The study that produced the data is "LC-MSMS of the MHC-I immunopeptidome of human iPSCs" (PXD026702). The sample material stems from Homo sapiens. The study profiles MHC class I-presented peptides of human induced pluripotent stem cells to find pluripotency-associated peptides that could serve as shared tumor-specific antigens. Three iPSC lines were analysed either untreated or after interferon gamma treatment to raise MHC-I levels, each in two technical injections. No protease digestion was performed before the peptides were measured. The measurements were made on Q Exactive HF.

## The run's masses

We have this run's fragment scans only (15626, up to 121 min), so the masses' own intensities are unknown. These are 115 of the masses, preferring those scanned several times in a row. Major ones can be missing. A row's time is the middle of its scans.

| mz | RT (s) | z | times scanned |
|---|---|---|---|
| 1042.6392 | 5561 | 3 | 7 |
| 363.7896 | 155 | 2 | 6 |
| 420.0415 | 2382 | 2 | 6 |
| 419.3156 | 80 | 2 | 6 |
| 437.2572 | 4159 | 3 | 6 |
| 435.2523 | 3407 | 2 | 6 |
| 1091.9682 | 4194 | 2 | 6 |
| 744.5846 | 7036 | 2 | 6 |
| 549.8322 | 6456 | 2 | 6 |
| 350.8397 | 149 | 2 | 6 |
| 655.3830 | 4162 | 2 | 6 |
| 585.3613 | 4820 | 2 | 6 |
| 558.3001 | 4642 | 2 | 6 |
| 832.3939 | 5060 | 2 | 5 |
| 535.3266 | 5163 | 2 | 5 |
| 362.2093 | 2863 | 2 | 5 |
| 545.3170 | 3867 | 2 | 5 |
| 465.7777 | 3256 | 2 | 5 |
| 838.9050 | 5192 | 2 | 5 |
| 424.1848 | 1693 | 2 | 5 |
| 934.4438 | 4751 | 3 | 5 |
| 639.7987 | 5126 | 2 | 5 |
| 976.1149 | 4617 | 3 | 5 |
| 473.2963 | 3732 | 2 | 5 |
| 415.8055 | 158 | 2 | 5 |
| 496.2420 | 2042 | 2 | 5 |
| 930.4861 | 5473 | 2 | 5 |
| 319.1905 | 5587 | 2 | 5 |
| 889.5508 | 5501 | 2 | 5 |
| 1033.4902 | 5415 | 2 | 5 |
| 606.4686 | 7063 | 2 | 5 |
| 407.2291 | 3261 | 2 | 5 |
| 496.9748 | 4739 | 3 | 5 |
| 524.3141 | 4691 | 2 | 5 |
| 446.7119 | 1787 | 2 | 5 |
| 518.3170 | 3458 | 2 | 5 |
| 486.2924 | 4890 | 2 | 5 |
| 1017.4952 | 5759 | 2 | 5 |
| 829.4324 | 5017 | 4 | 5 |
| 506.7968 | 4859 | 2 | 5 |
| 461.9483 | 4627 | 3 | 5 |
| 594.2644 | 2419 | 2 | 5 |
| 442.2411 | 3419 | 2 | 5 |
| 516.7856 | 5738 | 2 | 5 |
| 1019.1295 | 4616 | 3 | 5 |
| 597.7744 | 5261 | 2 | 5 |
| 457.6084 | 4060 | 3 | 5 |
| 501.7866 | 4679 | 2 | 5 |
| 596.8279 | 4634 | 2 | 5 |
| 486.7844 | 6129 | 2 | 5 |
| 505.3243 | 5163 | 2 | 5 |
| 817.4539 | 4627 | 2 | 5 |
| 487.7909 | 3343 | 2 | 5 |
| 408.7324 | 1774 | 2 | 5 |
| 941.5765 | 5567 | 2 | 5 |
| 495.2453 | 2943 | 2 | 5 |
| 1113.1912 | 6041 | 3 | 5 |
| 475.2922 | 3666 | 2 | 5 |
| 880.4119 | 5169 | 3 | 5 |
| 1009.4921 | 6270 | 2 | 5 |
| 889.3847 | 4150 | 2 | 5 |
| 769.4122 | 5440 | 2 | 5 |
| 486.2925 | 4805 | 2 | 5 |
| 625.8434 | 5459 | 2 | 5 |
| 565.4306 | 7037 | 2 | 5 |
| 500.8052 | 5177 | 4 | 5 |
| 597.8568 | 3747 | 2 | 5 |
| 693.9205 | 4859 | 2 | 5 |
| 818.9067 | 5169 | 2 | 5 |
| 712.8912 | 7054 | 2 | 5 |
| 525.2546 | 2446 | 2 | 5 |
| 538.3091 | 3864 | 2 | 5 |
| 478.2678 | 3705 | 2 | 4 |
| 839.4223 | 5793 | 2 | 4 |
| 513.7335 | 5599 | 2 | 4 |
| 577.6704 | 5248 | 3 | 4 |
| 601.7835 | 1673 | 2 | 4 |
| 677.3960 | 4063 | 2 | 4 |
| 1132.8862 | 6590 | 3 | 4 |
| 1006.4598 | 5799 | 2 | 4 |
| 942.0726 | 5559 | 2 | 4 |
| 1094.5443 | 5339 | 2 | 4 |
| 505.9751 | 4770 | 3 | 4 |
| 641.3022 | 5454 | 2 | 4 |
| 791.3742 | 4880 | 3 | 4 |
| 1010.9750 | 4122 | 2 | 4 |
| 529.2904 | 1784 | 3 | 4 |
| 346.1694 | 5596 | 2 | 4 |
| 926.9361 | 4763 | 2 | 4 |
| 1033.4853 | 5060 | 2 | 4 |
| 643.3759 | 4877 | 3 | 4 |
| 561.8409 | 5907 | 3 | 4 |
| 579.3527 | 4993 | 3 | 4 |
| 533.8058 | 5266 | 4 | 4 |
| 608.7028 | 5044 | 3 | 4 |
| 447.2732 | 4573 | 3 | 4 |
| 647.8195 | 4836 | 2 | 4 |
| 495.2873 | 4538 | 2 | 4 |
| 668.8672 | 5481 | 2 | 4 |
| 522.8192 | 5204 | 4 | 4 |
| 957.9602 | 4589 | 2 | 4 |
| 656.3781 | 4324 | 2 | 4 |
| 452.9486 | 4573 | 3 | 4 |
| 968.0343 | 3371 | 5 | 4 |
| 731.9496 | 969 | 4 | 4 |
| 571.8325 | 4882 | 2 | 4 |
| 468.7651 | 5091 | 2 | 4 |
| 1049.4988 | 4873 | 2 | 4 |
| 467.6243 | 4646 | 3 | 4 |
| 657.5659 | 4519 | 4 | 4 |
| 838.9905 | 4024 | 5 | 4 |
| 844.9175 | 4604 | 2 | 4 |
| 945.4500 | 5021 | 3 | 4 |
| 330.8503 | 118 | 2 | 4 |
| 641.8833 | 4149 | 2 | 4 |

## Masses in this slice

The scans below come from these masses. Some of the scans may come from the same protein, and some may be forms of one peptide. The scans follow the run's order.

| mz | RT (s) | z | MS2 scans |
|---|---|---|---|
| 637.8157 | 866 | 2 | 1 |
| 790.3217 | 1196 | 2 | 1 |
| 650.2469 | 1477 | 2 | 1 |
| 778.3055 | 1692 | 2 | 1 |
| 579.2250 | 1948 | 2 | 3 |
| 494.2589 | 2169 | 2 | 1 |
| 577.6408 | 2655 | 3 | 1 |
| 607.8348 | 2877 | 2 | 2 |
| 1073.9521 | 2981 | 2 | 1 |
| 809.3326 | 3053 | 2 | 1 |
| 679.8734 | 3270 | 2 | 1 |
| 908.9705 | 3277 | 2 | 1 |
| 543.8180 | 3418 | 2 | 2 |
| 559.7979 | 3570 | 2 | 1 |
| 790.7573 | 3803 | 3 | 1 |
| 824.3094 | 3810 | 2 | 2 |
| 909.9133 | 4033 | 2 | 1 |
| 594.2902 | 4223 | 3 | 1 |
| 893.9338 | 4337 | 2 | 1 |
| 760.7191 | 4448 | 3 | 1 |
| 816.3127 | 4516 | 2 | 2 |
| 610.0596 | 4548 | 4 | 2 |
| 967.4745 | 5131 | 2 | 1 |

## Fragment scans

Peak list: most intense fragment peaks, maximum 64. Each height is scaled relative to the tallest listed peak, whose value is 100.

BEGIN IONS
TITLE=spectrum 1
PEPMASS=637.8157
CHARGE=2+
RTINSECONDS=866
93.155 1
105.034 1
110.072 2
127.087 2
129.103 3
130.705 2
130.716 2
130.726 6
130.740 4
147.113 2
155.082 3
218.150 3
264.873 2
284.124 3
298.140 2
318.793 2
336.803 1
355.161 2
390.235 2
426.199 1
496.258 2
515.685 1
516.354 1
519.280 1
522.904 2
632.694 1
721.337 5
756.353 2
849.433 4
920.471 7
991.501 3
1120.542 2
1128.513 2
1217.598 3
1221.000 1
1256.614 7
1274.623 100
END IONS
Peak assignments:
a2: 127.087
y1-H2O: 129.103
y1: 147.113
b2: 155.082
y2: 218.150
b3: 284.124
internal PEA: 298.140
b4: 355.161
y4: 390.235
b5: 426.199
y10²⁺: 496.258
y5: 519.280
y7: 721.337
b8: 756.353
y8: 849.433
y9: 920.471
y10: 991.501
y11: 1120.542
b12: 1128.513
y12: 1217.598
p: 1274.623
Putative peptide: GPEAAKSDETAAK
Posterior probability: 99%
Other contenders: none
Source protein: Heat shock protein beta-1 (HSPB1, P04792)

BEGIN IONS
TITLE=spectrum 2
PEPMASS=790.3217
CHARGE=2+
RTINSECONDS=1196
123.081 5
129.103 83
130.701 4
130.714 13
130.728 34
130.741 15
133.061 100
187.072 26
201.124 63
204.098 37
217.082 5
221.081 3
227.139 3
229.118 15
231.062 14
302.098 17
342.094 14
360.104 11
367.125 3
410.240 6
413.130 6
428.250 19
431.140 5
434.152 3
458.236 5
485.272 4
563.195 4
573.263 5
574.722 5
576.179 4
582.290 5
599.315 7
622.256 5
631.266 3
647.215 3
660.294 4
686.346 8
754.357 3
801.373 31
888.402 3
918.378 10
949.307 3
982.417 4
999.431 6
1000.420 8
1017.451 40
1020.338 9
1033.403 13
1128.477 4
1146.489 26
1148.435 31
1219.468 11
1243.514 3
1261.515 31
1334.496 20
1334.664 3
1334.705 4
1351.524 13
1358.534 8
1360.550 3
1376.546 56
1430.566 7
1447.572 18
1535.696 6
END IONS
Peak assignments:
y1: 133.061
y2-NH3: 187.072
a2: 201.124
y2: 204.098
internal SE: 217.082
b2: 229.118
internal DD: 231.062
y3-NH3: 302.098
internal EDD-H2O: 342.094
internal EDD: 360.104
b4-H2O: 410.240
b4: 428.250
internal EDDA: 431.140
y4: 434.152
b5: 485.272
y5: 563.195
b6-NH3: 582.290
b6: 599.315
b12-H2O²⁺: 622.256
b12²⁺: 631.266
b7: 686.346
b8: 801.373
b9: 888.402
b10-H2O: 999.431
b10-NH3: 1000.420
b10: 1017.451
b11-H2O: 1128.477
b11: 1146.489
b12-H2O: 1243.514
b12: 1261.515
y13-NH3: 1334.496
y13: 1351.524
b13-H2O: 1358.534
b13: 1376.546
b14-NH3: 1430.566
b14: 1447.572
Putative peptide: DIKAGNSDSEEDDAN
Posterior probability: 99%
Other contenders: none
Source protein: WASH complex subunit 2A (WASHC2A, Q641Q2) (or a close relative)

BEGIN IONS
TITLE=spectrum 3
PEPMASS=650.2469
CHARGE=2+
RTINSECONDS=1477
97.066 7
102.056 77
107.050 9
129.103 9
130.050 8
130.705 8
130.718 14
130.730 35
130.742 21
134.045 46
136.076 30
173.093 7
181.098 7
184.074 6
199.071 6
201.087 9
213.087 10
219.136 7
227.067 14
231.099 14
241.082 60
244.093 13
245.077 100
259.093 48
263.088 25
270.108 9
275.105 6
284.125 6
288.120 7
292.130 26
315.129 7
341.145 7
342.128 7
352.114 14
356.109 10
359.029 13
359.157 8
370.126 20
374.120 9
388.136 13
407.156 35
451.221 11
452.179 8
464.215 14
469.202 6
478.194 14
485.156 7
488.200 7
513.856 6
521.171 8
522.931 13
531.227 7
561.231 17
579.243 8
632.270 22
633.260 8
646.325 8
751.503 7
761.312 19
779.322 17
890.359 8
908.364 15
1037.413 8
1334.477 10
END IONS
Peak assignments:
Imm-E: 102.056
y1: 134.045
Imm-Y: 136.076
internal AT: 173.093
internal AE: 201.087
internal EE-CO: 231.099
internal EE-H2O: 241.082
internal QD: 244.093
y2-H2O: 245.077
internal EE: 259.093
y2: 263.088
internal DAT-H2O: 270.108
b2-NH3: 275.105
internal DAT: 288.120
b2: 292.130
internal QDA: 315.129
internal DATA: 359.157
internal EEE-H2O: 370.126
y3-H2O: 374.120
internal EEE: 388.136
b3: 407.156
b4: 478.194
y4: 521.171
b5-H2O: 561.231
b5: 579.243
b6-H2O: 632.270
b7-H2O: 761.312
b7: 779.322
b8-H2O: 890.359
b8: 908.364
b9: 1037.413
Putative peptide: YQDATAEEEED
Posterior probability: 99%
Other contenders: none
Source protein: Tubulin beta chain (TUBB, P07437) (or a close relative)

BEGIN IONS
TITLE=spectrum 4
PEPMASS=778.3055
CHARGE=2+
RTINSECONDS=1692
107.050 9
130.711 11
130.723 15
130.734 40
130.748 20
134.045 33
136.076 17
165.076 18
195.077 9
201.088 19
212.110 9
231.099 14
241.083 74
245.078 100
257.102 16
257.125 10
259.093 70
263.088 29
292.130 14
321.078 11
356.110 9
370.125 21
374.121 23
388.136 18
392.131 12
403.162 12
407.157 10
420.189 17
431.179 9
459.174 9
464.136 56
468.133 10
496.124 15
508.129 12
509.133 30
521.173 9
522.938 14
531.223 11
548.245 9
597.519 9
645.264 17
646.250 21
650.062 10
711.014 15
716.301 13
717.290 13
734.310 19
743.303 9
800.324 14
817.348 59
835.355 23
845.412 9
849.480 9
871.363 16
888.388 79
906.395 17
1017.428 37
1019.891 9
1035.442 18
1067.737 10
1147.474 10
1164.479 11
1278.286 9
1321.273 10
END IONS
Compared with scan 3, the neutral mass is about 256.12 Da heavier. Shared peaks include that scan's y1, y2 and y4. Shifted by that mass: scan 3's b2 to 548.245 (b4 here), b4 to 734.310 (b6 here), b5 to 835.355 (b7 here), b7 to 1035.442 (b9 here), b8 to 1164.479 (b10 here).
Peak assignments:
y1: 134.045
Imm-Y: 136.076
internal AE: 201.088
internal EE-CO: 231.099
internal EE-H2O: 241.083
y2-H2O: 245.078
b2: 257.125
internal EE: 259.093
y2: 263.088
internal QY: 292.130
internal EEE-H2O: 370.125
y3-H2O: 374.121
internal EEE: 388.136
y3: 392.131
b3-NH3: 403.162
internal YQD: 407.157
b3: 420.189
internal TAEE: 431.179
internal AEEE: 459.174
y4: 521.173
b4-NH3: 531.223
b4: 548.245
b5-H2O: 645.264
b5-NH3: 646.250
b6-H2O: 716.301
b6-NH3: 717.290
b6: 734.310
b7-H2O: 817.348
b7: 835.355
b8-H2O: 888.388
b8: 906.395
b9-H2O: 1017.428
b9: 1035.442
b10: 1164.479
Putative peptide: QQYQDATAEEEED
Posterior probability: 99%
Other contenders: none
Source protein: Tubulin beta chain (TUBB, P07437) (or a close relative)

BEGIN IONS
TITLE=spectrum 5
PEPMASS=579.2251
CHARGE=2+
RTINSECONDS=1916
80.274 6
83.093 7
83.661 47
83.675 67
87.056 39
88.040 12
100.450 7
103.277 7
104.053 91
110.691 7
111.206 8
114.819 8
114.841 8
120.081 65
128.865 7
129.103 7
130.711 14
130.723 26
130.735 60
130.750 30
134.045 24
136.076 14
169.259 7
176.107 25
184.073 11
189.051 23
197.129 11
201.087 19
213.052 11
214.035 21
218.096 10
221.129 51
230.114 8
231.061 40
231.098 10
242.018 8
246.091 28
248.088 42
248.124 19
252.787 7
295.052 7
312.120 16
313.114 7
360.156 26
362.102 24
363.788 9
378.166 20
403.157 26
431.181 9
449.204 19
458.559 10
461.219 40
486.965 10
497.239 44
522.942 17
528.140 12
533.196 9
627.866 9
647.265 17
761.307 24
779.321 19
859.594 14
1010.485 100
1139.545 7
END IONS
Peak assignments:
Imm-N: 87.056
Imm-D: 88.040
Imm-M: 104.053
Imm-F: 120.081
y1: 134.045
a2: 221.129
y2-NH3: 231.061
y2: 248.088
b3-H2O: 360.156
y3-NH3: 362.102
b3: 378.166
b4: 449.204
b6-H2O: 647.265
b7-H2O: 761.307
b7: 779.321
Putative peptide: FTEAESNMND
Posterior probability: 99%
Other contenders: none
Source protein: Tubulin beta chain (TUBB, P07437) (or a close relative)

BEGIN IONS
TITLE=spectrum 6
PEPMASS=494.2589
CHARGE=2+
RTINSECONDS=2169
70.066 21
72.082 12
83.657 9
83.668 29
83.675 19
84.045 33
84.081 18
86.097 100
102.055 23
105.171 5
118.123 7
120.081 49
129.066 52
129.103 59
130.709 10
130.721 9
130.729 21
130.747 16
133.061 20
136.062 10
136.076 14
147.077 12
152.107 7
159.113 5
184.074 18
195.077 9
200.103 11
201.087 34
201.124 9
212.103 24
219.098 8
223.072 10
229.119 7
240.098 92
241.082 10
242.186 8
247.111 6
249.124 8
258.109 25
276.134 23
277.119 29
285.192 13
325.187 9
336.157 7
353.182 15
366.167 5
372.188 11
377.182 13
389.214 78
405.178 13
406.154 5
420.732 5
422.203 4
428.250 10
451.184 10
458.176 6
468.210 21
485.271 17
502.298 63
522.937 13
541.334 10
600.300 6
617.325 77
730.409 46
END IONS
Peak assignments:
Imm-E-H2O: 84.045
Imm-K-NH3: 84.081
Imm-L/I: 86.097
a1: 102.055
internal AG: 129.066
y1: 133.061
internal LD-CO: 201.124
internal LD: 229.119
b2-H2O: 240.098
b2-NH3: 241.082
internal IK: 242.186
b2: 258.109
b3-H2O: 353.182
y4-NH3: 372.188
y4: 389.214
y8-H2O²⁺: 420.732
internal DIKA: 428.250
b4-H2O: 468.210
y5-NH3: 485.271
y5: 502.298
y6-NH3: 600.300
y6: 617.325
y7: 730.409
Putative peptide: EQLDIKAGN
Posterior probability: 98%
Other contenders: none
Source protein: WASH complex subunit 2A (WASHC2A, Q641Q2) (or a close relative)

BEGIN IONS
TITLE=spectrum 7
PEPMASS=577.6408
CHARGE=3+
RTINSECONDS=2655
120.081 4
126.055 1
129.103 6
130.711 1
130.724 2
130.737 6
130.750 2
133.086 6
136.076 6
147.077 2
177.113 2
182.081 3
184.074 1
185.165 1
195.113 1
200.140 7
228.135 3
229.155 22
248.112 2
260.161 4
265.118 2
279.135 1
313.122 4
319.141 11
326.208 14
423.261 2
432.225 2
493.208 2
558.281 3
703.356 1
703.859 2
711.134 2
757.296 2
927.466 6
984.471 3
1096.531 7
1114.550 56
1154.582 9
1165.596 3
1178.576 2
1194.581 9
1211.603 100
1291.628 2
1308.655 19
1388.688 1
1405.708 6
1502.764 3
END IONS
Peak assignments:
internal PP: 195.113
a2: 200.140
b2: 228.135
y2: 229.155
y3: 326.208
y4: 423.261
b13²⁺: 703.356
b13²⁺ M+1: 703.859
b10-H2O: 1096.531
b10: 1114.550
b11-NH3: 1194.581
b11: 1211.603
b12-NH3: 1291.628
b12: 1308.655
b13-NH3: 1388.688
b13: 1405.708
b14: 1502.764
Putative peptide: NLKESNKGNEPPPPPL
Posterior probability: 90%
Other contenders: none
Source protein: E3 ubiquitin-protein ligase KCMF1 (KCMF1, Q9P0J7)

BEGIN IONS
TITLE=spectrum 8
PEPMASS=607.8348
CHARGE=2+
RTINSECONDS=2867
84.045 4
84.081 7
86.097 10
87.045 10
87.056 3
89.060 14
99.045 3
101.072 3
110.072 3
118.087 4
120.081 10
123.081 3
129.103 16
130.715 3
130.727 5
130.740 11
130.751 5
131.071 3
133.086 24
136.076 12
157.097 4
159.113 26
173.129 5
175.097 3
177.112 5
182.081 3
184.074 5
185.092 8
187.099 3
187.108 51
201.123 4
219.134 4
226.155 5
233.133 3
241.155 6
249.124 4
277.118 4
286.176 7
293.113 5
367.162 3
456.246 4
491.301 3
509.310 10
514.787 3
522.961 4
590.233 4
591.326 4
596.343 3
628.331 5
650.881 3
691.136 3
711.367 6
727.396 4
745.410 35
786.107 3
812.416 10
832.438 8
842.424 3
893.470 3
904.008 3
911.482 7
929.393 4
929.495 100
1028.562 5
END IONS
Peak assignments:
Imm-K-NH3: 84.081
y1: 118.087
internal PS-CO: 157.097
a2: 159.113
internal PS: 185.092
b2: 187.108
y2-H2O: 201.123
y2: 219.134
internal PK: 226.155
b3: 286.176
y9-H2O²⁺: 456.246
internal PSPKV: 509.310
y10²⁺: 514.787
internal PSPKVS: 596.343
internal PKVSDT: 628.331
y7-H2O: 727.396
y7: 745.410
y8: 832.438
y9-H2O: 911.482
y9: 929.495
y10: 1028.562
Putative peptide: SVVPSPKVSDTV
Posterior probability: 95%
Other contenders: none
Source protein: Tubulin beta chain (TUBB, P07437) (or a close relative)

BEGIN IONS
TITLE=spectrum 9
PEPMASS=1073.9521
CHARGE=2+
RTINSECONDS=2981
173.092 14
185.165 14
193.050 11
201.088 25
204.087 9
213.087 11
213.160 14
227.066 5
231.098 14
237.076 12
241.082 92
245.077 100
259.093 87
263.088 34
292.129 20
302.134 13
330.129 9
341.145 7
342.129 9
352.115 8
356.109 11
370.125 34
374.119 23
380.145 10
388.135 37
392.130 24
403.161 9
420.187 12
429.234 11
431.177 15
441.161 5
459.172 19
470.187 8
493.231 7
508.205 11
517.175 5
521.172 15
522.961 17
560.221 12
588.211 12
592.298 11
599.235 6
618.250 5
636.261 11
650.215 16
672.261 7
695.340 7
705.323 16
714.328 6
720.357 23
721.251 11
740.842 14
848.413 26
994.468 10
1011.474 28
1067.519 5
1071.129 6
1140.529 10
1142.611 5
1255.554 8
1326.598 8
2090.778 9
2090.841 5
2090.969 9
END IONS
Relative to scan 4, this peptide measures about 591.29 Da heavier. Shared peaks include that scan's y2, y3 and y4. Moved by the same mass: scan 4's b2 to 848.413 (b7 here), b3 to 1011.474 (b8 here).
Peak assignments:
a2: 185.165
b2: 213.160
y2-H2O: 245.077
y2: 263.088
internal TAE: 302.134
internal AEE: 330.129
internal EEE-H2O: 370.125
y3-H2O: 374.119
internal SEY: 380.145
internal EEE: 388.135
y3: 392.130
internal YQQ: 420.187
b4: 429.234
internal TAEE: 431.177
internal AEEE: 459.172
internal SEYQ: 508.205
internal EEEE: 517.175
y4: 521.172
b5: 592.298
y5: 650.215
b6: 720.357
y6: 721.251
b7: 848.413
b8: 1011.474
Putative peptide: LVSEYQQYQDATAEEEED
Posterior probability: 99%
Other contenders: none
Source protein: Tubulin beta chain (TUBB, P07437) (or a close relative)

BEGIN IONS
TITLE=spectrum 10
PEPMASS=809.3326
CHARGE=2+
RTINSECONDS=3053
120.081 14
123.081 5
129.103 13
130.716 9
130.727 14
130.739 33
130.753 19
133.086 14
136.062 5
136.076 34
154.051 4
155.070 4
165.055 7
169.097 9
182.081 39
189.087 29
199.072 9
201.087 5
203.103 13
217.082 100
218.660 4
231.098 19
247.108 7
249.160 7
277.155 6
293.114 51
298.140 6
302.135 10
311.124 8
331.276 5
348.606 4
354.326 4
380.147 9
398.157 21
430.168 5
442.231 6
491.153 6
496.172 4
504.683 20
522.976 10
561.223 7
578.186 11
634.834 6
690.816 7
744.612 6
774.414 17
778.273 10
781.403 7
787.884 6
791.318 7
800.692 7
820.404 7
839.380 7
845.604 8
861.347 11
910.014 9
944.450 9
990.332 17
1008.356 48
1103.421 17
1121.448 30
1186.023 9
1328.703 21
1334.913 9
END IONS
Peak assignments:
Imm-Y: 136.076
y1: 182.081
a2: 203.103
b2: 231.098
y2-H2O: 293.114
b3: 302.135
y2: 311.124
y3-H2O: 380.147
y3: 398.157
internal NDLV: 442.231
internal NM(+15.99)ND: 491.153
y7: 839.380
b9: 1008.356
b10: 1121.448
Putative peptide: TEAESNM(+15.99)NDLVSEY
Posterior probability: 99%
Other contenders: none
Source protein: Tubulin beta chain (TUBB, P07437) (or a close relative)

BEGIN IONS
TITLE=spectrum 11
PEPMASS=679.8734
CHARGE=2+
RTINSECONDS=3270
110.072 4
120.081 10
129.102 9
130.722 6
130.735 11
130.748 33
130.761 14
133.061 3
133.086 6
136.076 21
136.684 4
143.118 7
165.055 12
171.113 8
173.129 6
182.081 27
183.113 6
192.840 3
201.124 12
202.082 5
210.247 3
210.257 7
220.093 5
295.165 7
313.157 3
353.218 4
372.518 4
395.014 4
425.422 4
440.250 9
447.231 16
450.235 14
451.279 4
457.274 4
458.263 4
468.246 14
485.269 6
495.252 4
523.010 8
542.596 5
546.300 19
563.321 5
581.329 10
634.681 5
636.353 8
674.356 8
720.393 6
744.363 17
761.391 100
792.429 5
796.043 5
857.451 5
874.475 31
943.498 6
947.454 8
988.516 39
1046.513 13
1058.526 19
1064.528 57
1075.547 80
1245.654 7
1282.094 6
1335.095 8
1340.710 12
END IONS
Peak assignments:
y1: 133.061
a2: 143.118
b2: 171.113
internal IS-CO: 173.129
internal IS-H2O: 183.113
internal IS: 201.124
y2-H2O: 202.082
y2: 220.093
b4-H2O: 353.218
y4: 447.231
a5: 457.274
b5-NH3: 468.246
b5: 485.269
y5: 546.300
b6-NH3: 581.329
y6: 674.356
y7-NH3: 744.363
y7: 761.391
y8-NH3: 857.451
y8: 874.475
y9: 988.516
y10-NH3: 1058.526
y10: 1075.547
y12: 1245.654
Putative peptide: LGISNLSQVRASN
Posterior probability: 99%
Other contenders: none
Source protein: Structural maintenance of chromosomes protein 2 (SMC2, O95347)

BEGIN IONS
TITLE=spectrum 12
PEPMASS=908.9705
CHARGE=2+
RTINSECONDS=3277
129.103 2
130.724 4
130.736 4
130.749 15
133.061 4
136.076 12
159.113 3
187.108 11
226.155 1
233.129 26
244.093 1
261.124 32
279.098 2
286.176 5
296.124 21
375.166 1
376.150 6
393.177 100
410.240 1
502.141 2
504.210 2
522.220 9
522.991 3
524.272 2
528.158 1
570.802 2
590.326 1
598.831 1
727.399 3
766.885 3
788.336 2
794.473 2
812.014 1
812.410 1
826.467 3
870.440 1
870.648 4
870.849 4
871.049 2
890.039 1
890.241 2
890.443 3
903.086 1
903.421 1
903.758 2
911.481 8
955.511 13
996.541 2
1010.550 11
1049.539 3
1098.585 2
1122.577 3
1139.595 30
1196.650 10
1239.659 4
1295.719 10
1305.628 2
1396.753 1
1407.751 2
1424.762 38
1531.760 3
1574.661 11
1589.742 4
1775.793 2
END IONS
Compared with scan 8, this peptide measures about 602.27 Da heavier. The peaks in common include that scan's b2 and b3. Shifted by that mass: scan 8's y9 to 1531.760 (y14 here).
Peak assignments:
y1: 133.061
Imm-Y: 136.076
a2: 159.113
b2: 187.108
internal PK: 226.155
internal PY-CO: 233.129
internal PY: 261.124
y2-NH3: 279.098
b3: 286.176
y2: 296.124
y3-H2O: 375.166
y3-NH3: 376.150
y3: 393.177
internal PSPK: 410.240
y4-H2O: 504.210
y4: 522.220
b12²⁺: 598.831
b8: 794.473
b10: 996.541
b12: 1196.650
b13: 1295.719
b14: 1424.762
y14: 1531.760
Putative peptide: SVVPSPKVSDTVVEPYN
Posterior probability: 99%
Other contenders: none
Source protein: Tubulin beta chain (TUBB, P07437) (or a close relative)

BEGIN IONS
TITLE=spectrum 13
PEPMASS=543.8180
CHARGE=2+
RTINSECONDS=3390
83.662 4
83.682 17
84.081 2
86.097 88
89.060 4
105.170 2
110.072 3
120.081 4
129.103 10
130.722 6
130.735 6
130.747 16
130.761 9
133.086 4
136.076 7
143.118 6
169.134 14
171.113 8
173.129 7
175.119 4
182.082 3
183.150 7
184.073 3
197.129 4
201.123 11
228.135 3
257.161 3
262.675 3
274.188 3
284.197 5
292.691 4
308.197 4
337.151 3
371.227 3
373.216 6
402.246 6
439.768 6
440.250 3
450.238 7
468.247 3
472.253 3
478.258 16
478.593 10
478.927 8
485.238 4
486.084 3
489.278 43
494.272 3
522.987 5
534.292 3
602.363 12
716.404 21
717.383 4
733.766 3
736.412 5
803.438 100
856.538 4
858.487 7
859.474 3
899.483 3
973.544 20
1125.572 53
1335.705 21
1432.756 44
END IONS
Against scan 11, the neutral mass is about 272.11 Da lighter. Recurring here: scan 11's b2. Moved by the same mass: scan 11's y4 to 175.119 (y1 here), y5 to 274.188 (y2 here), y6 to 402.246 (y3 here), y7 to 489.278 (y4 here), y8 to 602.363 (y5 here).
Peak assignments:
Imm-L/I: 86.097
a2: 143.118
b2: 171.113
internal IS-CO: 173.129
y1: 175.119
internal IS: 201.123
internal NL: 228.135
y2-NH3: 257.161
y2: 274.188
b3: 284.197
b4: 371.227
y3: 402.246
b5-NH3: 468.247
y4-NH3: 472.253
y4: 489.278
y5: 602.363
y6: 716.404
y7: 803.438
y9: 973.544
Putative peptide: LGISNLSQVR
Posterior probability: 99%
Other contenders: none
Source protein: Structural maintenance of chromosomes protein 2 (SMC2, O95347)
Further peaks fit a co-eluting peptide: PVPPLPEYGGKVRYG [z=3] - b2 197.129, y4 494.272, y7 736.412, y10 1125.572, y12 1335.705, y13 1432.756

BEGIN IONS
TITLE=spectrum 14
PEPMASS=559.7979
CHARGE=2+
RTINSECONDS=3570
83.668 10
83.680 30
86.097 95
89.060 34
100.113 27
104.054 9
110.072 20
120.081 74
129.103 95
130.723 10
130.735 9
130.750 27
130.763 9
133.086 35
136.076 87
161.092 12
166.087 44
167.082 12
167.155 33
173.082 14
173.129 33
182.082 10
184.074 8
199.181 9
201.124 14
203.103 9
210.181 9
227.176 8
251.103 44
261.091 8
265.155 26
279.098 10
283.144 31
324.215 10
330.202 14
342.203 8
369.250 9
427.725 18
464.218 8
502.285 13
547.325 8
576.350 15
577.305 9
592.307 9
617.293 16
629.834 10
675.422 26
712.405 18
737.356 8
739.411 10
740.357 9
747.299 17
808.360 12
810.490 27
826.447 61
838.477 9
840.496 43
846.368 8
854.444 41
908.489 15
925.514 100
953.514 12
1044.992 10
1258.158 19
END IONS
Peak assignments:
Imm-F: 120.081
Imm-Y: 136.076
y1: 166.087
a2: 251.103
b2-H2O: 261.091
y2: 265.155
b2: 279.098
b7²⁺: 427.725
b4: 464.218
y8²⁺: 502.285
b5: 592.307
y6: 712.405
b6-H2O: 737.356
a7: 826.447
y7: 840.496
b7: 854.444
a8: 925.514
b8: 953.514
Putative peptide: DYKGKYVVF
Posterior probability: 99%
Other contenders: none
Source protein: Peroxiredoxin-1 (PRDX1, Q06830)

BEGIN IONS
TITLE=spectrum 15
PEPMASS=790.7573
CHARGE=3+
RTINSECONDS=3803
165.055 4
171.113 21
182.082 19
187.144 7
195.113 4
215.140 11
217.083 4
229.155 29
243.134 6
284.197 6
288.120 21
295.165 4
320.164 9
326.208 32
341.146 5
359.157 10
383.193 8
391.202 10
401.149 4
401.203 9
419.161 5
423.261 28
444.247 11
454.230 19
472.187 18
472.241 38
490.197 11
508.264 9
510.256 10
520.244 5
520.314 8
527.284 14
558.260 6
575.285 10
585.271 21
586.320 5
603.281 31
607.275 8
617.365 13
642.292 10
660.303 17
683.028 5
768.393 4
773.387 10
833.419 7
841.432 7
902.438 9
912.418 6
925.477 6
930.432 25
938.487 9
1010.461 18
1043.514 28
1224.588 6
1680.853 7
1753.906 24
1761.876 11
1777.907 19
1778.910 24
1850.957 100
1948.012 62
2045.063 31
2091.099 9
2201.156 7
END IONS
Against scan 7, this peptide measures about 639.35 Da heavier. The peaks in common include scan 7's y2, y3 and y4. Moved by the same mass: scan 7's b10 to 1753.906 (b16 here), b11 to 1850.957 (b17 here), b12 to 1948.012 (b18 here), b13 to 2045.063 (b19 here).
Peak assignments:
b2: 171.113
y2: 229.155
b3: 284.197
y3: 326.208
internal NEP: 341.146
y4: 423.261
b5-NH3: 510.256
y5: 520.314
b5: 527.284
y6: 617.365
b16: 1753.906
b17: 1850.957
b18: 1948.012
b19: 2045.063
Putative peptide: VALENLNLKESNKGNEPPPPPL
Posterior probability: 90%
Other contenders: none
Source protein: E3 ubiquitin-protein ligase KCMF1 (KCMF1, Q9P0J7)

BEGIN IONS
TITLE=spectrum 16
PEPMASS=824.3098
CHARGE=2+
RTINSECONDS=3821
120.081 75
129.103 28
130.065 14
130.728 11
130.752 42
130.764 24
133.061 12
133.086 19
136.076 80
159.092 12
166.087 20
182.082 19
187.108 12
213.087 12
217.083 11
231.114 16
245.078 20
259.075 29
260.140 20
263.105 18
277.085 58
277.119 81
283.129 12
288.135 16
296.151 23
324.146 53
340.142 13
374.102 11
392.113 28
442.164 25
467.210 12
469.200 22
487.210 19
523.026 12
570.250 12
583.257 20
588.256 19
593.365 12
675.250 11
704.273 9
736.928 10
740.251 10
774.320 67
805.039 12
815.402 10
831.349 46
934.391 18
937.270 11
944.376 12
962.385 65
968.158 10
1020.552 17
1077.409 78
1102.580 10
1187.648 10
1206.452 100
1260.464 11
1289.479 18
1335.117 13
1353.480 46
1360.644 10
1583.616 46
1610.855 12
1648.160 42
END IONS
Peak assignments:
Imm-F: 120.081
Imm-Y: 136.076
Imm-W: 159.092
y1: 166.087
internal DE-CO: 217.083
internal DE: 245.078
internal EM(+15.99)-H2O: 259.075
internal EM(+15.99): 277.085
y2-H2O: 277.119
a2: 296.151
b2: 324.146
internal DEM(+15.99)-H2O: 374.102
internal DEM(+15.99): 392.113
y3: 442.164
b3-H2O: 469.200
b3: 487.210
b4-H2O: 570.250
b4: 588.256
b6: 774.320
b7: 831.349
a8: 934.391
b8-H2O: 944.376
b8: 962.385
b9: 1077.409
b10: 1206.452
b11: 1353.480
Putative peptide: HWYTGEGMDEM(+15.99)EF
Posterior probability: 99%
Other contenders: none
Source protein: Tubulin beta chain (TUBB, P07437) (or a close relative)

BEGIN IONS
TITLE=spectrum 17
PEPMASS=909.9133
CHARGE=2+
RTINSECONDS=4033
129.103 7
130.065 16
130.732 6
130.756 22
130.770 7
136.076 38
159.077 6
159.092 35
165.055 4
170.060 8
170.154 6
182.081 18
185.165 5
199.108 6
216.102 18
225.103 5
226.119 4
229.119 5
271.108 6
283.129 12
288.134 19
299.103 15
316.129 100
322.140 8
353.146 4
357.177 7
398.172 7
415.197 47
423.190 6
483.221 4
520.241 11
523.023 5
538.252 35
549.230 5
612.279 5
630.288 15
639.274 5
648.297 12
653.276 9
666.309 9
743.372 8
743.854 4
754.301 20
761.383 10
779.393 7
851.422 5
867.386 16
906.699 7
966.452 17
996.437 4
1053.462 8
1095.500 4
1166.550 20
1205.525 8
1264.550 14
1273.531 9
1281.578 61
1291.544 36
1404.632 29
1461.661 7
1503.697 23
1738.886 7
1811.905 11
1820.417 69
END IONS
Peak assignments:
Imm-Y: 136.076
internal TG: 159.077
Imm-W: 159.092
y1: 182.081
internal PT: 199.108
internal EV: 229.119
y2: 283.129
a2: 288.134
b2: 316.129
y3-H2O: 322.140
internal PTGT: 357.177
b3: 415.197
y4-H2O: 423.190
y5-H2O: 520.241
y5: 538.252
y6: 653.276
b8: 996.437
b9: 1053.462
b10: 1166.550
y12-H2O: 1273.531
b11: 1281.578
y12: 1291.544
y13: 1404.632
b13-H2O: 1461.661
y14: 1503.697
Putative peptide: WEVISDEHGIDPTGTY
Posterior probability: 99%
Other contenders: none
Source protein: Tubulin beta chain (TUBB, P07437) (or a close relative)

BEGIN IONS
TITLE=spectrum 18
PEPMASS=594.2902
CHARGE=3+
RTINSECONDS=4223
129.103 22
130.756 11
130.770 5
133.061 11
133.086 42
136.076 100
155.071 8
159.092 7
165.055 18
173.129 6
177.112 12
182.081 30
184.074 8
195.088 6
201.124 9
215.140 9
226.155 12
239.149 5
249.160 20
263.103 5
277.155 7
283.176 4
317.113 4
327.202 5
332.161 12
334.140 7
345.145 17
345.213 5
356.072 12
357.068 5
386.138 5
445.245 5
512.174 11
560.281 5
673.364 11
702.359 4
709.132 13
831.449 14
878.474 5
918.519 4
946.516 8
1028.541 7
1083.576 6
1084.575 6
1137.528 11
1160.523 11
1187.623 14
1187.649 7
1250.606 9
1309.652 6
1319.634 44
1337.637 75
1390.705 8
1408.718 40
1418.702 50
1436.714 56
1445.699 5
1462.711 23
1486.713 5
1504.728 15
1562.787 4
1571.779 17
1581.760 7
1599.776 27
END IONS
Peak assignments:
Imm-Y: 136.076
internal IS-CO: 173.129
y1: 182.081
b2: 195.088
internal IS: 201.124
y2: 345.145
b5: 512.174
y8: 1028.541
b10: 1137.528
b11: 1250.606
a12: 1309.652
b12-H2O: 1319.634
b12: 1337.637
a13: 1408.718
b13-H2O: 1418.702
b13: 1436.714
a14: 1571.779
b14-H2O: 1581.760
b14: 1599.776
Putative peptide: HGDSDLQLDRISVYY
Posterior probability: 99%
Other contenders: none
Source protein: Tubulin beta chain (TUBB, P07437)

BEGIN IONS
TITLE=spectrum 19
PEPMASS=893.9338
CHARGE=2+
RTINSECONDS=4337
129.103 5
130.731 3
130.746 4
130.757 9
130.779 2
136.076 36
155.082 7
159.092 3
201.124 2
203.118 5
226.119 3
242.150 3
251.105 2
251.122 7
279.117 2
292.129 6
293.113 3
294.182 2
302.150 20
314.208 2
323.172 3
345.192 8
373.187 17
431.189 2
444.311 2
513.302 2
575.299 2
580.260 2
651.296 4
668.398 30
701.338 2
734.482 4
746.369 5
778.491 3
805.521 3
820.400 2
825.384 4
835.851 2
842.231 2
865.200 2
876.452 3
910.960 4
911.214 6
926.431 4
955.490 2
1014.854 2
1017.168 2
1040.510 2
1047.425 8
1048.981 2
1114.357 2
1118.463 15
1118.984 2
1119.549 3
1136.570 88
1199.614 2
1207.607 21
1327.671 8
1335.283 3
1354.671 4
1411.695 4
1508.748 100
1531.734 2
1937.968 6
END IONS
Peak assignments:
Imm-Y: 136.076
internal PG: 155.082
a2: 251.122
b2: 279.117
y2-H2O: 292.129
y2-NH3: 293.113
internal PGF: 302.150
internal PGFA: 373.187
b5: 580.260
b6: 651.296
y14-NH3²⁺: 746.369
y15²⁺: 820.400
y7: 825.384
y8: 926.431
y10-NH3: 1119.549
y10: 1136.570
y11: 1207.607
y12: 1354.671
y13: 1411.695
y14: 1508.748
Putative peptide: FMPGFAPLTSRGSQQY
Posterior probability: 99%
Other contenders: none
Source protein: Tubulin beta chain (TUBB, P07437) (or a close relative)

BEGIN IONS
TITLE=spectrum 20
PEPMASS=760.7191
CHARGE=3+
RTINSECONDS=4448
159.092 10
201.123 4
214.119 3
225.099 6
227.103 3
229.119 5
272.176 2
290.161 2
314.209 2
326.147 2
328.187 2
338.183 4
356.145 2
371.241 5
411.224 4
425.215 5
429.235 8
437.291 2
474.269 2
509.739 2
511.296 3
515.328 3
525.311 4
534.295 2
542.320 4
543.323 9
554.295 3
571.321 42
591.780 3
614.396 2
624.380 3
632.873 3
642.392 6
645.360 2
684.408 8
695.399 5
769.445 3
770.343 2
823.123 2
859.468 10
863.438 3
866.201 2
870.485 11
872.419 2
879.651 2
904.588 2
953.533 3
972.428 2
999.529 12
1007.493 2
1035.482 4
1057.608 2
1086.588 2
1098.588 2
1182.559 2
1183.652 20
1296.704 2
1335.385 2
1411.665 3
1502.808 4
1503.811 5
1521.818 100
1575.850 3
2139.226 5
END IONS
Peak assignments:
Imm-W: 159.092
b2: 214.119
internal PNN: 326.147
internal PNNV: 425.215
y4: 474.269
b9-NH3²⁺: 509.739
y5-NH3: 554.295
y5: 571.321
b10²⁺: 591.780
y6: 684.408
y7: 870.485
b8: 872.419
y8: 999.529
a9: 1007.493
b9: 1035.482
y9: 1098.588
b10: 1182.559
Putative peptide: NVQNKNSSYFVEWIPNNVK
Posterior probability: 99%
Other contenders: none
Source protein: Tubulin beta chain (TUBB, P07437) (or a close relative)

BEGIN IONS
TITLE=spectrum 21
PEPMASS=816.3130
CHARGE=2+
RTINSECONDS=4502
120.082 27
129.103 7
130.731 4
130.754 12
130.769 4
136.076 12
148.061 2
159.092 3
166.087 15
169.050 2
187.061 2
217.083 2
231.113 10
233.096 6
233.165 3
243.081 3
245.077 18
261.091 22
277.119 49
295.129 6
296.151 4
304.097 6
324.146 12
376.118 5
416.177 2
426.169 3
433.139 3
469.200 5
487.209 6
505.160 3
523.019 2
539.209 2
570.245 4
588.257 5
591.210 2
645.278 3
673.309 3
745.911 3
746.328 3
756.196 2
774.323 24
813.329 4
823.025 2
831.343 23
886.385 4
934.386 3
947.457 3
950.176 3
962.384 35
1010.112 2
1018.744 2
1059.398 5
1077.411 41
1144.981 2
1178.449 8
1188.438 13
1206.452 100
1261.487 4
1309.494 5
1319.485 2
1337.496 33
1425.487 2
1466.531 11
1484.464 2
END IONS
Relative to scan 16, the neutral mass is about 15.99 Da lighter. Shared peaks include scan 16's b3, b4, b6, b7, b8, b9, b10 and y1. Moved by the same mass: scan 16's b11 to 1337.496, y3 to 426.169.
Peak assignments:
Imm-F: 120.082
Imm-Y: 136.076
Imm-W: 159.092
y1: 166.087
internal DE-CO: 217.083
internal EM-CO: 233.096
internal EM-H2O: 243.081
internal DE: 245.077
internal EM: 261.091
y2-H2O: 277.119
y2: 295.129
a2: 296.151
internal GMD: 304.097
b2: 324.146
internal MDE: 376.118
b7²⁺: 416.177
y3: 426.169
internal EGMD: 433.139
b3-H2O: 469.200
b3: 487.209
internal DEME: 505.160
b9²⁺: 539.209
b4-H2O: 570.245
b4: 588.257
b5: 645.278
a6: 746.328
b6: 774.323
b7-H2O: 813.329
b7: 831.343
a8: 934.386
b8: 962.384
b9-H2O: 1059.398
b9: 1077.411
b10-H2O: 1188.438
b10: 1206.452
a11: 1309.494
b11-H2O: 1319.485
b11: 1337.496
b12: 1466.531
Putative peptide: HWYTGEGMDEMEF
Posterior probability: 99%
Other contenders: none
Source protein: Tubulin beta chain (TUBB, P07437) (or a close relative)

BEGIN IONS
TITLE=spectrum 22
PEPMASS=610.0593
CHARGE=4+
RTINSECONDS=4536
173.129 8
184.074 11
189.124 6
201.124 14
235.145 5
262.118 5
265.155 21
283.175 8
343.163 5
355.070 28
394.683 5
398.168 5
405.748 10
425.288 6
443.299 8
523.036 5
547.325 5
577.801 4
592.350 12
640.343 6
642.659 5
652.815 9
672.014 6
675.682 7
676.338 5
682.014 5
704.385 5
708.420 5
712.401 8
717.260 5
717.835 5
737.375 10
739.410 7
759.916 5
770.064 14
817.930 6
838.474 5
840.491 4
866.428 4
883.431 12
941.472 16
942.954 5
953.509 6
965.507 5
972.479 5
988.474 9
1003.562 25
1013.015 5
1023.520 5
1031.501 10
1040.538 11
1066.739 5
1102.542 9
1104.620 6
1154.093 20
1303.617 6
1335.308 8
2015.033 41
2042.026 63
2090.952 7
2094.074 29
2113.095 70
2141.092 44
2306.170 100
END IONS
Compared with scan 14, the neutral mass is about 1318.63 Da heavier. The peaks in common include that scan's y2, y6 and y7.
Peak assignments:
y2: 265.155
internal PDGQ: 398.168
y6: 712.401
b13²⁺: 717.835
y13²⁺: 759.916
y7: 840.491
y8: 1003.562
y18: 2094.074
y20: 2306.170
Putative peptide: MPDGQFKDISLSDYKGKYVVF
Posterior probability: 90%
Other contenders: none
Source protein: Peroxiredoxin-1 (PRDX1, Q06830)

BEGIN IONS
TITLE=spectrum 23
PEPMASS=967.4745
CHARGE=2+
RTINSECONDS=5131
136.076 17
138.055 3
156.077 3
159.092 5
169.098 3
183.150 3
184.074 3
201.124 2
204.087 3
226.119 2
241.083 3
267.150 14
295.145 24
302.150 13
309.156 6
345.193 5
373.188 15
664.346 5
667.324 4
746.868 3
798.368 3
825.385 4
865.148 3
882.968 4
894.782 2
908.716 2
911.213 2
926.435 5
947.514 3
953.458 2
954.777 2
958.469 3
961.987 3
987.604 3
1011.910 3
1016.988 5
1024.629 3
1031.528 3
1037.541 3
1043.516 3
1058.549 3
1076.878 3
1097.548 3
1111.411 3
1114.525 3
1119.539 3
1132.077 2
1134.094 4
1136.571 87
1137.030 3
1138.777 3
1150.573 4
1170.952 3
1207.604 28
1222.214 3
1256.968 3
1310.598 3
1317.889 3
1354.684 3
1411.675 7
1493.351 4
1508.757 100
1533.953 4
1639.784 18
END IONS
Compared with scan 19, the neutral mass is about 147.08 Da heavier. The peaks in common include that scan's y7, y8, y10, y11, y12, y13 and y14. Moved by the same mass: that scan's b6 to 798.368 (b7 here).
Peak assignments:
Imm-Y: 136.076
internal AP: 169.098
a2: 267.150
b2: 295.145
internal PGF: 302.150
internal PGFA: 373.188
b7: 798.368
y7: 825.385
y8: 926.435
p-H2O²⁺: 958.469
y10-NH3: 1119.539
y10: 1136.571
y11: 1207.604
y12: 1354.684
y13: 1411.675
y14: 1508.757
y15: 1639.784
Putative peptide: FFMPGFAPLTSRGSQQY
Posterior probability: 90%
Other contenders: none
Source protein: Tubulin beta chain (TUBB, P07437) (or a close relative)

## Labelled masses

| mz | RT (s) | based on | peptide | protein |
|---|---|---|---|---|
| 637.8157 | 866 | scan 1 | GPEAAKSDETAAK | HSPB1 |
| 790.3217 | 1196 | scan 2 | DIKAGNSDSEEDDAN | WASHC2A (or a close relative) |
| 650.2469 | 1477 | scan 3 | YQDATAEEEED | TUBB (or a close relative) |
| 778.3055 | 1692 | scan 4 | QQYQDATAEEEED | TUBB (or a close relative) |
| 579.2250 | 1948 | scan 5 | FTEAESNMND | TUBB (or a close relative) |
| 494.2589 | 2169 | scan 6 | EQLDIKAGN | WASHC2A (or a close relative) |
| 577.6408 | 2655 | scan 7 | NLKESNKGNEPPPPPL | KCMF1 |
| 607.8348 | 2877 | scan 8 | SVVPSPKVSDTV | TUBB (or a close relative) |
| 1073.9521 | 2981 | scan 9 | LVSEYQQYQDATAEEEED | TUBB (or a close relative) |
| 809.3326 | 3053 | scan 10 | TEAESNM(+15.99)NDLVSEY | TUBB (or a close relative) |
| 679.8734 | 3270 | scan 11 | LGISNLSQVRASN | SMC2 |
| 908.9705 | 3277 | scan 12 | SVVPSPKVSDTVVEPYN | TUBB (or a close relative) |
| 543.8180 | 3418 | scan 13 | LGISNLSQVR | SMC2 |
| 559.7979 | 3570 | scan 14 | DYKGKYVVF | PRDX1 |
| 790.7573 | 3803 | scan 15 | VALENLNLKESNKGNEPPPPPL | KCMF1 |
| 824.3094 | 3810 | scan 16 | HWYTGEGMDEM(+15.99)EF | TUBB (or a close relative) |
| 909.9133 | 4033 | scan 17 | WEVISDEHGIDPTGTY | TUBB (or a close relative) |
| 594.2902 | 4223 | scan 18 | HGDSDLQLDRISVYY | TUBB |
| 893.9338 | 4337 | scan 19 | FMPGFAPLTSRGSQQY | TUBB (or a close relative) |
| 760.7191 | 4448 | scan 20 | NVQNKNSSYFVEWIPNNVK | TUBB (or a close relative) |
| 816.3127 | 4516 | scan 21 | HWYTGEGMDEMEF | TUBB (or a close relative) |
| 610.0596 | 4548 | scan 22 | MPDGQFKDISLSDYKGKYVVF | PRDX1 |
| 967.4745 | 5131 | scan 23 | FFMPGFAPLTSRGSQQY | TUBB (or a close relative) |

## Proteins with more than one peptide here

- Scans 2 and 6: 2 peptides of WASH complex subunit 2A (WASHC2A, Q641Q2). These scans cover residues 149-166 of its 1341 residues. Each could also come from a close relative.
- Scans 3, 4, 5, 8, 9, 10, 12, 16, 17, 18, 19, 20, 21 and 23: 13 peptides of Tubulin beta chain (TUBB, P07437). These scans cover residues 21-51, 168-184, 265-281, 332-350 and 396-435 of its 444 residues. 12 of the peptides could also come from a close relative.
- Scans 7 and 15: 2 peptides of E3 ubiquitin-protein ligase KCMF1 (KCMF1, Q9P0J7). These scans cover residues 360-381 of its 381 residues.
- Scans 11 and 13: 2 peptides of Structural maintenance of chromosomes protein 2 (SMC2, O95347). These scans cover residues 49-61 of its 1197 residues.
- Scans 14 and 22: 2 peptides of Peroxiredoxin-1 (PRDX1, Q06830). These scans cover residues 21-41 of its 199 residues.